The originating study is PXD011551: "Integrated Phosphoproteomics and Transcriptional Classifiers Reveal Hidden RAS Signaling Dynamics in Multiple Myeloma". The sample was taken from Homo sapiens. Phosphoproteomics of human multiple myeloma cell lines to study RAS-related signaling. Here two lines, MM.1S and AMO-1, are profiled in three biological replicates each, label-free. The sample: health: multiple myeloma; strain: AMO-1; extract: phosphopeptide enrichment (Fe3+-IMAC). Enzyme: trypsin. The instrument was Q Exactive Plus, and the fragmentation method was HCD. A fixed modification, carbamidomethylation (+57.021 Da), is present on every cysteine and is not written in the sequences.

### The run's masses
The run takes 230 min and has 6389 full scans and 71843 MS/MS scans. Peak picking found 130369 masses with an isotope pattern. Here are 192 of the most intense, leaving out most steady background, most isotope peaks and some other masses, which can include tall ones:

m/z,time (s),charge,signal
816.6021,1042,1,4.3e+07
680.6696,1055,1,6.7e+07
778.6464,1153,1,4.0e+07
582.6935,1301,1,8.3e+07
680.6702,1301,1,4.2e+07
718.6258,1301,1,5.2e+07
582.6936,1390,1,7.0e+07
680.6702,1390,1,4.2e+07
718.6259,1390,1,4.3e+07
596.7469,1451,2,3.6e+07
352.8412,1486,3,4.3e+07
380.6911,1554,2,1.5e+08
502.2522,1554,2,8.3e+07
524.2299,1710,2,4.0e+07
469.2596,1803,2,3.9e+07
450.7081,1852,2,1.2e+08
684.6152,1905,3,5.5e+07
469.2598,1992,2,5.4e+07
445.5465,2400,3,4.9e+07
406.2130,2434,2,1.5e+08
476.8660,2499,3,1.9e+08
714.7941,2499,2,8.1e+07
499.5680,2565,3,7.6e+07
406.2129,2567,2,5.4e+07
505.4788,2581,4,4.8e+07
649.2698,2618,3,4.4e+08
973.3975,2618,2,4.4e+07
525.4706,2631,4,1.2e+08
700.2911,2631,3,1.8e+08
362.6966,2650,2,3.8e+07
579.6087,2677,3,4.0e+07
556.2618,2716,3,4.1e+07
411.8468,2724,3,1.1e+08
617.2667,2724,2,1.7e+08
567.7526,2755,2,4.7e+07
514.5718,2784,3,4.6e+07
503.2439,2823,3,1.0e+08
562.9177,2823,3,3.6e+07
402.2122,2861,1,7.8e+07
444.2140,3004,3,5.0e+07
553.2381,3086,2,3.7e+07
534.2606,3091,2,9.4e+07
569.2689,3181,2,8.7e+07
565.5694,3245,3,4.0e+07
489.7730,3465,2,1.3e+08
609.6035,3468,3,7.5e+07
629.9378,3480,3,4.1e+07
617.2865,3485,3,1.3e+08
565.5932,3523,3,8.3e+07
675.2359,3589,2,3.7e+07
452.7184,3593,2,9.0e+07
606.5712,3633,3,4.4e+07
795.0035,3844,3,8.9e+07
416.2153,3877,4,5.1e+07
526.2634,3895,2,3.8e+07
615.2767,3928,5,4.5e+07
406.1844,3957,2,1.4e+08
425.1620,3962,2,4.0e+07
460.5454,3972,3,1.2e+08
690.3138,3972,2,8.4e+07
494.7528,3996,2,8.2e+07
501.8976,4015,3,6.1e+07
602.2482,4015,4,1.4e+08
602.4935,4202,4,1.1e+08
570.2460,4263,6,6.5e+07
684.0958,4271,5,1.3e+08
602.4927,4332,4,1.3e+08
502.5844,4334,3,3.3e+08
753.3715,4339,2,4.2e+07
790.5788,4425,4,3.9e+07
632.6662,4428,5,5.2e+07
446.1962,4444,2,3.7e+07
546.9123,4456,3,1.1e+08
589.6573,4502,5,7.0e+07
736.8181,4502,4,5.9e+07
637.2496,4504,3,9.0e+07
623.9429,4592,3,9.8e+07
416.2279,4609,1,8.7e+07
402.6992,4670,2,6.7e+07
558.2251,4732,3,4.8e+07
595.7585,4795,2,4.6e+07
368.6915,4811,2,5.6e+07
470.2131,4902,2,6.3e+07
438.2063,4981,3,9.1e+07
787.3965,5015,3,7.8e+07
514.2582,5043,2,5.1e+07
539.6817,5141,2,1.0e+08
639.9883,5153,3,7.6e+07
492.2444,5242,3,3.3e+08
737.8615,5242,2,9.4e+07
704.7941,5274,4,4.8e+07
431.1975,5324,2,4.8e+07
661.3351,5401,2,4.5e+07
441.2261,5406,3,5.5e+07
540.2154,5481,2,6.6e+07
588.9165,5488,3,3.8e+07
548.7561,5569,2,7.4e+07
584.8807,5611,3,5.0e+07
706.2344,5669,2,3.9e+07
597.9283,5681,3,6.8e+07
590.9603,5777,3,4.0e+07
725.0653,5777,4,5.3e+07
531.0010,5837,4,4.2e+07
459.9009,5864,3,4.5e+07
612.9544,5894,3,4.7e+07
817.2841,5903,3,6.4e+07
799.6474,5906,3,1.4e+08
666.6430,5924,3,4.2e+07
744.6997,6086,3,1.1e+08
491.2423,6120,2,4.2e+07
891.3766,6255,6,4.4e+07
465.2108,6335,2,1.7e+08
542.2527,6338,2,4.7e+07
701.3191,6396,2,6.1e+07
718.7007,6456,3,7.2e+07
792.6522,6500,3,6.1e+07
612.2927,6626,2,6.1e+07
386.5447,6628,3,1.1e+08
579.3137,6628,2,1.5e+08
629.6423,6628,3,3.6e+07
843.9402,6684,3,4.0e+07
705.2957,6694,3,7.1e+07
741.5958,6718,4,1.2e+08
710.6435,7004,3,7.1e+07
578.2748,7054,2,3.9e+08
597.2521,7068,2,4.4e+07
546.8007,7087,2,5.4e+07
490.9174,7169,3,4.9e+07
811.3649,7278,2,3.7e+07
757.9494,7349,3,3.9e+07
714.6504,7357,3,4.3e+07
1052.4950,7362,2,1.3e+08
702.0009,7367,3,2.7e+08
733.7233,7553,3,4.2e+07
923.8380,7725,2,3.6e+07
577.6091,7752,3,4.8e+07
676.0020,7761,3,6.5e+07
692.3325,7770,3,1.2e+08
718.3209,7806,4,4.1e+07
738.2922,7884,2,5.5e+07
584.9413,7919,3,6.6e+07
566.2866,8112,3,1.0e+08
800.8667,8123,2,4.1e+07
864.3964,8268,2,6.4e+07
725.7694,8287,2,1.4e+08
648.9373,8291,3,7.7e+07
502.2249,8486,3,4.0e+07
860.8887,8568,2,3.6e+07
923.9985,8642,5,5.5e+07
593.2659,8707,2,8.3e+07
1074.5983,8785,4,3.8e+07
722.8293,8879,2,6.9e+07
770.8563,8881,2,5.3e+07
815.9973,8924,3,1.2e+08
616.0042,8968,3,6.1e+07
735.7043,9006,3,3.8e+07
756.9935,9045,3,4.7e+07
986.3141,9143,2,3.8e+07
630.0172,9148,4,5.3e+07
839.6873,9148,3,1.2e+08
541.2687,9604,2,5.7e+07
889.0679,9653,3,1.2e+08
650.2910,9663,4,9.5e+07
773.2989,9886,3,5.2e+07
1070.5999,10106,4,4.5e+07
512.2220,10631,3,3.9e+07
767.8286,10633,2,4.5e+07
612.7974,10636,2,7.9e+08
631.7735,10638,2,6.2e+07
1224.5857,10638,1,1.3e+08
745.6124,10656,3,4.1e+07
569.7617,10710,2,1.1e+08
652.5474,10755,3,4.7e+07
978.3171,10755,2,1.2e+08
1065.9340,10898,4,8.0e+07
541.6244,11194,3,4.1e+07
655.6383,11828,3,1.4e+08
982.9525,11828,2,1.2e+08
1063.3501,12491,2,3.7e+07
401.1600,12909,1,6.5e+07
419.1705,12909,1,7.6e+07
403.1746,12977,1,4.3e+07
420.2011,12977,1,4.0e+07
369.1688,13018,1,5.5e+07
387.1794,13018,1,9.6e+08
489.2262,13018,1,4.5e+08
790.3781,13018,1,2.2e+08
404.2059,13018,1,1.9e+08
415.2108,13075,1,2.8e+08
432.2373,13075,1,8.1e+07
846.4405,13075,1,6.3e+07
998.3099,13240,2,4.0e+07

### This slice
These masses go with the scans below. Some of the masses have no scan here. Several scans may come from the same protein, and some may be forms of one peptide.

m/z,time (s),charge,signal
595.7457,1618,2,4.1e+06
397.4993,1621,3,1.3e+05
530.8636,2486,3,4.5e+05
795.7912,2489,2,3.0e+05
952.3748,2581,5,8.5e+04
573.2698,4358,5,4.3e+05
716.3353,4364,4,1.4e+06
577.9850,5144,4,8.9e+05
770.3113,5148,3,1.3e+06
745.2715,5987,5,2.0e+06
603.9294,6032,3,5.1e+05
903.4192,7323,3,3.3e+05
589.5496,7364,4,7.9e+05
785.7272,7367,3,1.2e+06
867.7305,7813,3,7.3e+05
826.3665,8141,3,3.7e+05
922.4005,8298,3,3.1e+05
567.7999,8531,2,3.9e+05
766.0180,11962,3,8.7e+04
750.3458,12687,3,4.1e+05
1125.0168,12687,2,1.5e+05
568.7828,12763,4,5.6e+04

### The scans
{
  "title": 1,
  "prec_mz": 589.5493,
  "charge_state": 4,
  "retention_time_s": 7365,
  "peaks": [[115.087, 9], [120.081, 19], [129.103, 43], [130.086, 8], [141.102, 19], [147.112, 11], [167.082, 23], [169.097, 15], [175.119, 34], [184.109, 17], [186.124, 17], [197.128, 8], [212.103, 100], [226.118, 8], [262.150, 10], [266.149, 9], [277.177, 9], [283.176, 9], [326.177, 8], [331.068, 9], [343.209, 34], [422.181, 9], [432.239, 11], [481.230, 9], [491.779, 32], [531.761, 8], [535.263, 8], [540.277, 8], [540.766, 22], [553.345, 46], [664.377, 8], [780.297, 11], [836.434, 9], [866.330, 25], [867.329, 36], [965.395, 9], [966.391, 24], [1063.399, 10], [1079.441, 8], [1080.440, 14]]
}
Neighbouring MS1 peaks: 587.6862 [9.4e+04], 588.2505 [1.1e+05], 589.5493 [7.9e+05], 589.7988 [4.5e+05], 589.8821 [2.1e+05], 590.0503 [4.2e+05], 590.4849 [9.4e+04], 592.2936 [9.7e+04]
Leading candidate: KASLS[Phospho]VAGPGKPQEEDQPLPAR
Estimated confidence: very low, 30%
Not ruled out: KAS[Phospho]LSVAGPGKPQEEDQPLPAR [very low, 30%]; anything else [low, 40%]
The doubt is over which residue is modified.
Fragment annotation, taking the likeliest candidate: GPG internal = 212.103, y5 = 553.345, y3 = 343.209, y1 = 175.119, y5++ = 277.177, y16-H2O++ = 836.434, PGK internal = 283.176, y15+++ = 540.277, y6-NH3 = 664.377, AGP internal = 226.118

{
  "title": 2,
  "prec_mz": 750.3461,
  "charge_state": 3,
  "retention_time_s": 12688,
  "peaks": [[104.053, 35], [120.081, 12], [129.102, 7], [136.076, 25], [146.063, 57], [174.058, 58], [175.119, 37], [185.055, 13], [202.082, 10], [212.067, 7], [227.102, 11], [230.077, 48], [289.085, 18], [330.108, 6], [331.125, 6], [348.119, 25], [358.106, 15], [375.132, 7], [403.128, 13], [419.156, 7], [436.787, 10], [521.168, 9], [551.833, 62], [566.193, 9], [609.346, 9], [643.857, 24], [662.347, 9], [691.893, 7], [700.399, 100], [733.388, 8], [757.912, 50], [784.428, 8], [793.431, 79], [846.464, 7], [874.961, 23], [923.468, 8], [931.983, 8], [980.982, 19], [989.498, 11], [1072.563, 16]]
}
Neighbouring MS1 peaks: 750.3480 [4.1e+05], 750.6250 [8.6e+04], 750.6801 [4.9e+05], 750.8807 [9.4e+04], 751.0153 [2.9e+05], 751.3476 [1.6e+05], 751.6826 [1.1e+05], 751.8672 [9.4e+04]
Leading candidate: [Acetyl]-MDNYADLS[Phospho]DTELTTLLRR
Estimated confidence: very high, 99%
Fragment annotation: y12-H3PO4++ = 700.399, y14-H3PO4++ = 793.431, y9++ = 551.833, b1 = 174.058, a1 = 146.063, y13-H3PO4++ = 757.912, DN internal = 230.077, y1 = 175.119, imm(M) = 104.053, imm(Y) = 136.076, y11-H3PO4++ = 643.857, y15-H3PO4++ = 874.961, b2 = 289.085, b3 = 403.128, y17-H3PO4++ = 989.498, DN-CO internal = 202.082, y7++ = 436.787, y10++ = 609.346, b4 = 566.193, y16-H3PO4++ = 931.983, a3 = 375.132

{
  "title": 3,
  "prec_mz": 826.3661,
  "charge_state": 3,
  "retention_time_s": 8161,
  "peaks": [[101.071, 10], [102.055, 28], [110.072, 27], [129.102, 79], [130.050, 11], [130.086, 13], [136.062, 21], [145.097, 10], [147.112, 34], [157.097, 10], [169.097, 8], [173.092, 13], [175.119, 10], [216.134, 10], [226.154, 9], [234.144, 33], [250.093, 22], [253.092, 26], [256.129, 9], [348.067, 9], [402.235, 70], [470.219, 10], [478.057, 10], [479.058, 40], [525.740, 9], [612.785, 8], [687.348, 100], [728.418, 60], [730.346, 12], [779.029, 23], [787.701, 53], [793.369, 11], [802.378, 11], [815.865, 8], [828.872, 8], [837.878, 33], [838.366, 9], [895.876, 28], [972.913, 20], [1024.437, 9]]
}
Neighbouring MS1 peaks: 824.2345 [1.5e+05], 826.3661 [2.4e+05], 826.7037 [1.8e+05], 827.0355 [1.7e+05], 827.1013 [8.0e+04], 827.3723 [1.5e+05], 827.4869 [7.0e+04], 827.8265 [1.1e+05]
Leading candidate: TATS[Phospho]PKETVEEGVEHDPGMPASK
Estimated confidence: moderate, 70%
Not ruled out: TAT[Phospho]SPKETVEEGVEHDPGMPASK [very low, 15%]; anything else [very low, 15%]
The doubt is over which residue is modified.
Fragment annotation, taking the likeliest candidate: y7 = 687.348, y1-H2O = 129.102, y4 = 402.235, y1 = 147.112, y2 = 234.144, b16++ = 895.876, imm(E) = 102.055, imm(H) = 110.072, HD internal = 253.092, b18++ = 972.913, y1-NH3 = 130.086, b2 = 173.092, y8 = 802.378, y9++ = 470.219, y2-H2O = 216.134, GV internal = 157.097, a2 = 145.097, b15++ = 838.366, y10-H2O++ = 525.740, b3-H2O = 256.129, PK internal = 226.154, PA internal = 169.097, y12++ = 612.785

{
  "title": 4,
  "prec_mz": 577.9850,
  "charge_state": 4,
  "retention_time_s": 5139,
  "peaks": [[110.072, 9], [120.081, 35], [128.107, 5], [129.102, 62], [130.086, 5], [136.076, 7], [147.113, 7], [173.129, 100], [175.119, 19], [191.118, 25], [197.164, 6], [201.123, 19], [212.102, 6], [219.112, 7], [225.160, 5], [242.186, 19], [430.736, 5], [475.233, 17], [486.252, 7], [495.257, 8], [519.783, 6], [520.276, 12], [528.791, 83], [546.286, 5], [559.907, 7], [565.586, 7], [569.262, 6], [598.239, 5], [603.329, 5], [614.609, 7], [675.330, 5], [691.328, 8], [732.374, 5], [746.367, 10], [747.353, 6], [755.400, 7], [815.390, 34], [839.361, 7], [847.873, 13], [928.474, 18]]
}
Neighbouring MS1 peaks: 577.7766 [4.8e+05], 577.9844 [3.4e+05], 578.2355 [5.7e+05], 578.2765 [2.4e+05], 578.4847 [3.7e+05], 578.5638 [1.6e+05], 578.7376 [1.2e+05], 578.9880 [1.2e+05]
Leading candidate: SLAFDS[Phospho]EHS[Phospho]ADEKEKPCAK
Estimated confidence: high, 90%
Fragment annotation: a2 = 173.129, y1-H2O = 129.102, imm(F) = 120.081, b2 = 201.123, y4 = 475.233, imm(H) = 110.072, y12-H3PO4++ = 691.328, y8++ = 495.257, y8-H2O++ = 486.252, y1 = 147.113, y1-NH3 = 130.086, y6 = 732.374, y7++ = 430.736, y5 = 603.329

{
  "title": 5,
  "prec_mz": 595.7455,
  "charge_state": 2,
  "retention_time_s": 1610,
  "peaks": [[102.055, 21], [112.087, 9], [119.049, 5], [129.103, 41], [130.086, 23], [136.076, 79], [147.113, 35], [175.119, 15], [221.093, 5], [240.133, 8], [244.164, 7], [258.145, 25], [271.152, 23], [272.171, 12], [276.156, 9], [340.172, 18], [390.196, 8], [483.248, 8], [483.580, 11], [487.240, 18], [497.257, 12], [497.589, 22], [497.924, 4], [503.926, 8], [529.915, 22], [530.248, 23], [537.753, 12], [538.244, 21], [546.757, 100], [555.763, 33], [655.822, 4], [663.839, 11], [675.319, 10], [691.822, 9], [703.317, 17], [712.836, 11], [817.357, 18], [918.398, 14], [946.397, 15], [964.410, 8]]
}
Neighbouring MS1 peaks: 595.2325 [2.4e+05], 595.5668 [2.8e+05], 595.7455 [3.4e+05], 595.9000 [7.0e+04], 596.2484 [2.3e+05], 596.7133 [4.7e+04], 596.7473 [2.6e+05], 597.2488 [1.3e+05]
Leading candidate: RNS[Phospho]FSENEK
Estimated confidence: high, 95%
Fragment annotation: parent-H3PO4++ = 546.757, y1-H2O = 129.103, y1 = 147.113, y2-H2O = 258.145, y1-NH3 = 130.086, b2 = 271.152, imm(E) = 102.055, b7-H3PO4 = 817.357, b4-H3PO4 = 487.240, b3-H3PO4 = 340.172, b6-H3PO4 = 703.317, b8-H3PO4 = 946.397, imm(R-NH3) = 112.087, y2 = 276.156, y3 = 390.196

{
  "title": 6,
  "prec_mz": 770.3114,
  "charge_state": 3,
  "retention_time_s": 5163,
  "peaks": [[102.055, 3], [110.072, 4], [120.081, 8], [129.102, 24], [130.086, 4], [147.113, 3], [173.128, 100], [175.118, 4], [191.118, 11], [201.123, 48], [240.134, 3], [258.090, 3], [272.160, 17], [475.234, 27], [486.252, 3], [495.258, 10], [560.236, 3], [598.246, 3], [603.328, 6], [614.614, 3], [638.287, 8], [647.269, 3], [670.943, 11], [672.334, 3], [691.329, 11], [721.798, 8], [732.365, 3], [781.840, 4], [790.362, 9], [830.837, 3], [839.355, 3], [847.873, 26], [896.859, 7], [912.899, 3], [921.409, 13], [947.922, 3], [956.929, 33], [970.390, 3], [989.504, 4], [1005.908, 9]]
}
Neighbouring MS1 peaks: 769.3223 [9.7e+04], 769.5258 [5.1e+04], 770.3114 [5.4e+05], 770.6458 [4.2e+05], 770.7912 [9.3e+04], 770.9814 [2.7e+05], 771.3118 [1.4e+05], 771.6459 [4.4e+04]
Same neutral mass as scan 4, in a different charge state and at about the same time. Recurring here: that scan's b2, y1, y4, y5, y6 and y8++.
Leading candidate: SLAFDS[Phospho]EHS[Phospho]ADEKEKPCAK
Estimated confidence: very high, 99%
Fragment annotation: a2 = 173.128, b2 = 201.123, y4 = 475.234, y1-H2O = 129.102, b3 = 272.160, y12-H3PO4++ = 691.329, y8++ = 495.258, y17-H3PO4++ = 1005.908, imm(F) = 120.081, y15-H3PO4++ = 896.859, y5 = 603.328, y8 = 989.504, imm(H) = 110.072, y1-NH3 = 130.086, PC internal = 258.090, y6 = 732.365, imm(E) = 102.055, y1 = 147.113, y16-H3PO4++ = 970.390, y8-H2O++ = 486.252, y14-H3PO4++ = 839.355

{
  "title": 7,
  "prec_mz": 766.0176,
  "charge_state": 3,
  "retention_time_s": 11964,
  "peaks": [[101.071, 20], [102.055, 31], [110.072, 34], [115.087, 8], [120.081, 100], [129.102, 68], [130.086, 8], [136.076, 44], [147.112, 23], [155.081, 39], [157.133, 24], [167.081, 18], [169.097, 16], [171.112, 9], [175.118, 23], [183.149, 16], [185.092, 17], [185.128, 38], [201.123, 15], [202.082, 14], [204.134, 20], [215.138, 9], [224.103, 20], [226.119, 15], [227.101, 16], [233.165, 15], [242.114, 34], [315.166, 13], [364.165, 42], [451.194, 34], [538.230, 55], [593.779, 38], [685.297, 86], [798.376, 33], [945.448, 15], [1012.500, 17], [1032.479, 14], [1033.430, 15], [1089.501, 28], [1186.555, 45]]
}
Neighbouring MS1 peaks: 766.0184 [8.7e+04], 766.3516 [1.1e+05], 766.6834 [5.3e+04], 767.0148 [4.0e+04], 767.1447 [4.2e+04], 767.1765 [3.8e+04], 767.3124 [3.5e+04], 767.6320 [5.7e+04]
Leading candidate: IANS[Phospho]LTGSNTAPGSFLFSSCGK
Estimated confidence: low, 55%
Not ruled out: IANSLTGS[Phospho]NTAPGSFLFSSCGK [very low, 20%]; IANSLT[Phospho]GSNTAPGSFLFSSCGK [very low, 20%]; IANSLTGSNT[Phospho]APGSFLFSSCGK [very low, 5%]
The doubt is over which residue is modified.
Fragment annotation, taking the likeliest candidate: imm(F) = 120.081, y6 = 685.297, y1-H2O = 129.102, y5 = 538.230, y11 = 1186.555, y3 = 364.165, PG internal = 155.081, y11++ = 593.779, b2 = 185.128, y4 = 451.194, PGS internal = 242.114, y7 = 798.376, y10 = 1089.501, a2 = 157.133, y1 = 147.112, y2 = 204.134, PGS-H2O internal = 224.103, b11-H3PO4 = 1012.500, AP internal = 169.097, y8 = 945.448, APG internal = 226.119, y9 = 1032.479, SN internal = 202.082, LT internal = 215.138, y1-NH3 = 130.086

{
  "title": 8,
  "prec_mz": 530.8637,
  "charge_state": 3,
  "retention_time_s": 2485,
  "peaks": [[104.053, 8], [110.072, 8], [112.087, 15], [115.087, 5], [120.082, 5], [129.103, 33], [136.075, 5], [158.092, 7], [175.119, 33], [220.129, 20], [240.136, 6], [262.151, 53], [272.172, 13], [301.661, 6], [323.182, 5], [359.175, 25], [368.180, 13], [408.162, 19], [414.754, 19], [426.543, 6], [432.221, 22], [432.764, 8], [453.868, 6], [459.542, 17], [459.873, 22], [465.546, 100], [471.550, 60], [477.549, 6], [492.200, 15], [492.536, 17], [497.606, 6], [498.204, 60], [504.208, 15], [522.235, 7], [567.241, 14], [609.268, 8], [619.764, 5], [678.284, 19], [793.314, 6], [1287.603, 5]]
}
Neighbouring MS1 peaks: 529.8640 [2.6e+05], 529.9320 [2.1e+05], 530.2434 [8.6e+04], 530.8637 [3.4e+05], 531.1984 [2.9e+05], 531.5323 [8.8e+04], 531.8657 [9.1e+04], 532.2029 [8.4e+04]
Leading candidate: RGRS[Phospho]YDS[Phospho]SMESR
Estimated confidence: high, 90%
Not ruled out: RGRS[Phospho]YDSS[Phospho]MESR [very low, 5%]
The doubt is over which residue is modified.
Fragment annotation, taking the likeliest candidate: parent-H3PO4+++ = 498.204, y2 = 262.151, y1 = 175.119, b6-H3PO4++ = 359.175, b4-H3PO4++ = 220.129, y6-H3PO4 = 678.284, b6++ = 408.162, imm(R-NH3) = 112.087, y5 = 609.268, imm(M) = 104.053, y4 = 522.235, y1-NH3 = 158.092, y7-H3PO4 = 793.314, b5-H3PO4++ = 301.661, imm(Y) = 136.075

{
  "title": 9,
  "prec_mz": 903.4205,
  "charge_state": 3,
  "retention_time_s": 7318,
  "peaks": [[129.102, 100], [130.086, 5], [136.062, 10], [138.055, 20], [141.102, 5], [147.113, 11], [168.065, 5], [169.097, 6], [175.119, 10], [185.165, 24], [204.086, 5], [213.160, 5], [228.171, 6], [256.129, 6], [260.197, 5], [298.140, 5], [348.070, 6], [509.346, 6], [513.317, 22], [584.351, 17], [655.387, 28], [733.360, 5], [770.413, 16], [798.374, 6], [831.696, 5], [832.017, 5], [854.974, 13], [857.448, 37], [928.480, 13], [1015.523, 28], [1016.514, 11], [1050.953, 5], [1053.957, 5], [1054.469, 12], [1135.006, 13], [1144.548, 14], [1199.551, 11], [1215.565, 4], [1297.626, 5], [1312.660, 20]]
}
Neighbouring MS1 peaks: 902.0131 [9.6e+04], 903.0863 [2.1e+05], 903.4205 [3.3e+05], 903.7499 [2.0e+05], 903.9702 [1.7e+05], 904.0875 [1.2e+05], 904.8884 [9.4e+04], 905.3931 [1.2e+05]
Leading candidate: LVKS[Phospho]VSESHTSCPAESASDAAPLQR at M+1
Estimated confidence: low, 55%
Not ruled out: LVKSVSES[Phospho]HTSCPAESASDAAPLQR at M+1 [very low, 15%]; LVKSVSESHTS[Phospho]CPAESASDAAPLQR at M+1 [very low, 10%]; LVKSVS[Phospho]ESHTSCPAESASDAAPLQR at M+1 [very low, 10%]
The doubt is over which residue is modified.
Fragment annotation, taking the likeliest candidate: y8 = 857.448, y10 = 1015.523, y6 = 655.387, a2 = 185.165, y4 = 513.317, y13 = 1312.660, y5 = 584.351, y7 = 770.413, y11 = 1144.548, y22-H3PO4++ = 1135.006, y9 = 928.480, y1 = 175.119, PA internal = 169.097, VK internal = 228.171, b5-H3PO4 = 509.346, b2 = 213.160, b14-H3PO4++ = 733.360, y20++ = 1050.953, b12-H3PO4 = 1297.626, PAE internal = 298.140, PA-CO internal = 141.102, b20-NH3++ = 1053.957

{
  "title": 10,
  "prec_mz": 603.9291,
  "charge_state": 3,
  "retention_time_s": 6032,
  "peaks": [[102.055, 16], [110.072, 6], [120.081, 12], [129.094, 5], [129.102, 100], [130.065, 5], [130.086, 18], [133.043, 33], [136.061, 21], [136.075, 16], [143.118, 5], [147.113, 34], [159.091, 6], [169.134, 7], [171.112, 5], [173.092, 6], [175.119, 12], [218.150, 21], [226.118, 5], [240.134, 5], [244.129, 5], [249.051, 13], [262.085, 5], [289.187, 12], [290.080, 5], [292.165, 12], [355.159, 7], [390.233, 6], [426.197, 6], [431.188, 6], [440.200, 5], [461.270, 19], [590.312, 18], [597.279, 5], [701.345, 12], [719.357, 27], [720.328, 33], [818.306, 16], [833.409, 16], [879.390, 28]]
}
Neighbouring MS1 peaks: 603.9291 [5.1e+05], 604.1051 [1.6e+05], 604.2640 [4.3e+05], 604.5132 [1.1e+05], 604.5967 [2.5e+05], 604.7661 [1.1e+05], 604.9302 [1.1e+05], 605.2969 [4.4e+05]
Leading candidate: KYS[Phospho]ASSGGLCEEATAAK
Estimated confidence: low, 45%
Not ruled out: KYSAS[Phospho]SGGLCEEATAAK [very low, 30%]; KYSASS[Phospho]GGLCEEATAAK [very low, 20%]
The doubt is over which residue is modified.
Fragment annotation, taking the likeliest candidate: y1-H2O = 129.102, y1 = 147.113, imm(C(cam)) = 133.043, b8-H3PO4 = 720.328, y8 = 879.390, y7 = 719.357, y2 = 218.150, y5 = 461.270, y1-NH3 = 130.086, y6 = 590.312, imm(E) = 102.055, b8 = 818.306, imm(Y) = 136.075, b9-H3PO4 = 833.409, y7-H2O = 701.345, y3 = 289.187, b2 = 292.165, AT internal = 173.092, y4 = 390.233, y8-H2O++ = 431.188, ATA-H2O internal = 226.118, ATA internal = 244.129, CE internal = 290.080, GL internal = 171.112, GL-CO internal = 143.118, y12++ = 597.279, CE-CO internal = 262.085, y8++ = 440.200

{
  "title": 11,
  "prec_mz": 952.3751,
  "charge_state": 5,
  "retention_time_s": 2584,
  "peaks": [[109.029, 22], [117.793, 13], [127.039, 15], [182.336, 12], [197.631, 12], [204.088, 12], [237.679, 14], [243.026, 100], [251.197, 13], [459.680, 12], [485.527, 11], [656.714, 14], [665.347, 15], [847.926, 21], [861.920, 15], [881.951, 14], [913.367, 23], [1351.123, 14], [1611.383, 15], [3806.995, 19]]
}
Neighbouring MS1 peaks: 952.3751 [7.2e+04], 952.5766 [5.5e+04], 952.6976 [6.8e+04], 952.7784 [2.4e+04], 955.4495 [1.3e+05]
Leading candidate: unidentified

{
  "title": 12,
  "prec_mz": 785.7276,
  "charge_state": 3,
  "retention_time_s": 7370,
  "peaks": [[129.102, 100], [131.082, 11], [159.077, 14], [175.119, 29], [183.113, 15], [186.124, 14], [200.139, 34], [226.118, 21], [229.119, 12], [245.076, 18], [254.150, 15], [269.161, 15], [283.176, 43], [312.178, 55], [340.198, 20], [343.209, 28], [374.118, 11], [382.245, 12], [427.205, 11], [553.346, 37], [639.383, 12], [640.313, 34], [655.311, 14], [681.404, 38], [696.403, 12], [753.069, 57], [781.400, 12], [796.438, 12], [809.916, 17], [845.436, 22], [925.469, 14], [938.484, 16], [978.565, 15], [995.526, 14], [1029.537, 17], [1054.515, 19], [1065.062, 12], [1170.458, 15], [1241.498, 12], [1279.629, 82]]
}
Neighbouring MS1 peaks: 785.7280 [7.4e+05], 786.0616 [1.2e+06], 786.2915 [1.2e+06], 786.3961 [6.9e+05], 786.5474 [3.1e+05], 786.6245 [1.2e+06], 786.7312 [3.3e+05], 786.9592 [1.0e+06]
Leading candidate: KAS[Phospho]LSVAGPGKPQEEDQPLPAR
Estimated confidence: high, 90%
Not ruled out: KASLS[Phospho]VAGPGKPQEEDQPLPAR [very low, 5%]
The doubt is over which residue is modified.
Fragment annotation, taking the likeliest candidate: y11 = 1279.629, parent-H3PO4+++ = 753.069, PGK internal = 283.176, y6 = 681.404, y5 = 553.346, b2 = 200.139, y11++ = 640.313, y1 = 175.119, y3 = 343.209, y16++ = 845.436, PQ internal = 226.118, GPGK internal = 340.198, y9 = 1054.515, ED internal = 245.076, y20-H3PO4++ = 1029.537, y15++ = 809.916, y18++ = 938.484, b11-H3PO4 = 978.565, b2-NH3 = 183.113, b3-H3PO4 = 269.161, GK internal = 186.124, y8 = 925.469, y7 = 796.438, b4-H3PO4 = 382.245, y14++ = 781.400, b8-H3PO4 = 696.403, b7-H3PO4 = 639.383, y21-H3PO4++ = 1065.062, EED internal = 374.118

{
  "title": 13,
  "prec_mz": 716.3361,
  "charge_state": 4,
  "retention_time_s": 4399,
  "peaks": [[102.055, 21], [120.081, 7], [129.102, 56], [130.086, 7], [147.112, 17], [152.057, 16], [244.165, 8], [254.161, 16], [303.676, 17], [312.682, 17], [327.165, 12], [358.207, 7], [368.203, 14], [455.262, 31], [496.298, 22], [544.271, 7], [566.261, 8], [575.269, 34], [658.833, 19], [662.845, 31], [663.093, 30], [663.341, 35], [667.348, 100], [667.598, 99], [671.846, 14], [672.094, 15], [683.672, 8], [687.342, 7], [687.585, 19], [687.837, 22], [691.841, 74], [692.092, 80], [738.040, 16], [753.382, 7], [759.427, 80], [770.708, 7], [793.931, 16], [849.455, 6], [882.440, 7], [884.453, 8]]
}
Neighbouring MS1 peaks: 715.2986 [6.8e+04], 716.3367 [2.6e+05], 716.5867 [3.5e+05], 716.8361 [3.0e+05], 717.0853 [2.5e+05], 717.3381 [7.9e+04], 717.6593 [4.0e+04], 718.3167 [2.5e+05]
Leading candidate: RPNKQEES[Phospho]ES[Phospho]PVERPLKENPPNK
Estimated confidence: high, 90%
Fragment annotation: y13++ = 759.427, parent-H3PO4++++ isotope = 692.092, parent-H3PO4++++ = 691.841, y1-H2O = 129.102, y4 = 455.262, b4 = 496.298, imm(E) = 102.055, b5++ = 312.682, b5-H2O++ = 303.676, y1 = 147.112, y14-H3PO4++ = 793.931, b2 = 254.161, b3 = 368.203, y1-NH3 = 130.086, y3 = 358.207, b7 = 882.440

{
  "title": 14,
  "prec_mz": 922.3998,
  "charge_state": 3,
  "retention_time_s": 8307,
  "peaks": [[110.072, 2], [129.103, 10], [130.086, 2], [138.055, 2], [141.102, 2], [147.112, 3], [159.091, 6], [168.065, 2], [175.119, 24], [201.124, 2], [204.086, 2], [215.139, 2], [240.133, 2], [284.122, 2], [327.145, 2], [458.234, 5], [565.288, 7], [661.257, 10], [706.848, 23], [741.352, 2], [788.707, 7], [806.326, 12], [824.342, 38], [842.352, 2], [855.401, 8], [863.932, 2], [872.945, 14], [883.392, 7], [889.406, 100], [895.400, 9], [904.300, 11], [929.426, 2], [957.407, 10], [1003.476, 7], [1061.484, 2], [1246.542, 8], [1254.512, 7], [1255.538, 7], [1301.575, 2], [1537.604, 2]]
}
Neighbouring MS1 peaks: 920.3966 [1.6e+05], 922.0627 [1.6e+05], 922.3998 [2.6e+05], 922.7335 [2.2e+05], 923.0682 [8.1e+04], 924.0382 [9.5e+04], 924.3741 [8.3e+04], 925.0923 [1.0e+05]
Leading candidate: unidentified

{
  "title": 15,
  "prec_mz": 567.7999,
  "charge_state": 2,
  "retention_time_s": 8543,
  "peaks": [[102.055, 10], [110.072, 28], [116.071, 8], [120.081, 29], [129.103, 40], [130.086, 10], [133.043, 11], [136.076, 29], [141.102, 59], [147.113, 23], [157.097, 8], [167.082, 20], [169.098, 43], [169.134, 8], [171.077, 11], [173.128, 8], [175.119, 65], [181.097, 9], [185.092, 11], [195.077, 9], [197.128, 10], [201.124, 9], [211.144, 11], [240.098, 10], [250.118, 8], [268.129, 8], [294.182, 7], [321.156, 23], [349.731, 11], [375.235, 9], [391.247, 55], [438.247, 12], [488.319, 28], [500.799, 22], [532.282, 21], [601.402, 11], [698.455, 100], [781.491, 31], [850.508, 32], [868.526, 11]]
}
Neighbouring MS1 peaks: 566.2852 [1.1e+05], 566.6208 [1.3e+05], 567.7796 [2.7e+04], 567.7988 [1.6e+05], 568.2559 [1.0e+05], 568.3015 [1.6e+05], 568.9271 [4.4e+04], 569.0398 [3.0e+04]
Leading candidate: APST[Phospho]PLLTVR
Estimated confidence: very high, 98%
Fragment annotation: y6 = 698.455, y1 = 175.119, a2 = 141.102, y7-H3PO4++ = 391.247, b2 = 169.098, y7-H3PO4 = 781.491, y4 = 488.319, y9++ = 532.282, PS-H2O internal = 167.082, PS internal = 185.092, PL internal = 211.144, y6++ = 349.731, y5 = 601.402, y8-H3PO4 = 868.526, y3 = 375.235, TV internal = 201.124, TV-CO internal = 173.128, PS-CO internal = 157.097

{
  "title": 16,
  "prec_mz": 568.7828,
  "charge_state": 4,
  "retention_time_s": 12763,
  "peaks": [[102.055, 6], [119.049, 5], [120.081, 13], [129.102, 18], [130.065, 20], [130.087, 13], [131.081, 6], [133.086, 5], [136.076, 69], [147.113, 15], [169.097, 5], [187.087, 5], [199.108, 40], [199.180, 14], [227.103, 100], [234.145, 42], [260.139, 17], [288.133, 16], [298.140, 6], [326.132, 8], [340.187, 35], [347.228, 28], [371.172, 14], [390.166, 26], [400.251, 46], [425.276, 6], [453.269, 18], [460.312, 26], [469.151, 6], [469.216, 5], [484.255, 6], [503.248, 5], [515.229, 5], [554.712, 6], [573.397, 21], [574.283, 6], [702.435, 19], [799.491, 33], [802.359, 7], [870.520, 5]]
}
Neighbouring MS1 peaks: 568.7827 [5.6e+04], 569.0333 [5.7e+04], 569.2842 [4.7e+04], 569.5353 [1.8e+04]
Leading candidate: TWT[Phospho]LCGTPEYLAPEIILSK
Estimated confidence: low, 55%
Not ruled out: TWTLCGT[Phospho]PEYLAPEIILSK [very low, 35%]; TWTLCGTPEY[Phospho]LAPEIILSK [very low, 5%]
The doubt is over which residue is modified.
Fragment annotation, taking the likeliest candidate: PE internal = 227.103, imm(Y) = 136.076, y7++ = 400.251, y2 = 234.145, TP internal = 199.108, PEI internal = 340.187, y7 = 799.491, y3 = 347.228, y4 = 460.312, PEY internal = 390.166, y5 = 573.397, y6 = 702.435, y1-H2O = 129.102, PEII internal = 453.269, a2 = 260.139, b2 = 288.133, y1 = 147.113, b3-H3PO4 = 371.172, y1-NH3 = 130.087, b7-H3PO4 = 802.359, PEYLA internal = 574.283, imm(E) = 102.055, b4-H3PO4 = 484.255, b3 = 469.151, APE internal = 298.140, PEYL internal = 503.248, AP internal = 169.097

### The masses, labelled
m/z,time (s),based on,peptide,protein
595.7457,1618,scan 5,RNS[Phospho]FSENEK,CWC22
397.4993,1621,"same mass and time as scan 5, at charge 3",RNS[Phospho]FSENEK,CWC22
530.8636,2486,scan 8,RGRS[Phospho]YDS[Phospho]SMESR (site uncertain),CWC22
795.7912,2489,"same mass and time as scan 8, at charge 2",RGRS[Phospho]YDS[Phospho]SMESR (site uncertain),CWC22
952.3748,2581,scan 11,unlabelled,-
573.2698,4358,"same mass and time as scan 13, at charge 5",RPNKQEES[Phospho]ES[Phospho]PVERPLKENPPNK,SRPK1
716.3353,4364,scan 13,RPNKQEES[Phospho]ES[Phospho]PVERPLKENPPNK,SRPK1
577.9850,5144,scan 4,SLAFDS[Phospho]EHS[Phospho]ADEKEKPCAK,NSD1
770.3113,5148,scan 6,SLAFDS[Phospho]EHS[Phospho]ADEKEKPCAK,NSD1
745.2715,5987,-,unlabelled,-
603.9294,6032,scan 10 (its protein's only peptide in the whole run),KYS[Phospho]ASSGGLCEEATAAK (site uncertain),MED13 (rests on one peptide)
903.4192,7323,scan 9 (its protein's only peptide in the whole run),LVKS[Phospho]VSESHTSCPAESASDAAPLQR at M+1 (site uncertain),TBC1D22A (rests on one peptide)
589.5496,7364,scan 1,KASLS[Phospho]VAGPGKPQEEDQPLPAR (only a guess),"NEK4, if the peptide is right"
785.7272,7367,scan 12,KAS[Phospho]LSVAGPGKPQEEDQPLPAR (site uncertain),NEK4
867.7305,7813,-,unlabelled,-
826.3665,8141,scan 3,TATS[Phospho]PKETVEEGVEHDPGMPASK (site uncertain),NSD1
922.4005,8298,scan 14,unlabelled,-
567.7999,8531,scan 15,APST[Phospho]PLLTVR,EIF2A
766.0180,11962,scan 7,IANS[Phospho]LTGSNTAPGSFLFSSCGK (site uncertain),NSD1
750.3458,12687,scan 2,[Acetyl]-MDNYADLS[Phospho]DTELTTLLRR,EMD
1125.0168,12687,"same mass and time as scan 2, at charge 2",[Acetyl]-MDNYADLS[Phospho]DTELTTLLRR,EMD
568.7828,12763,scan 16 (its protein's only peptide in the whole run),TWT[Phospho]LCGTPEYLAPEIILSK (site uncertain),PRKACA (or a close relative) (rests on one peptide)

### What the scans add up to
- Scans 3, 4, 6 and 7: 3 peptides of Histone-lysine N-methyltransferase, H3 lysine-36 specific (NSD1, Q96L73). These scans cover residues 478-496, 554-575 and 1507-1529 of its 2696 residues.
- Scans 5 and 8: 2 peptides of Pre-mRNA-splicing factor CWC22 homolog (CWC22, Q9HCG8). These scans cover residues 58-69 and 827-835 of its 908 residues.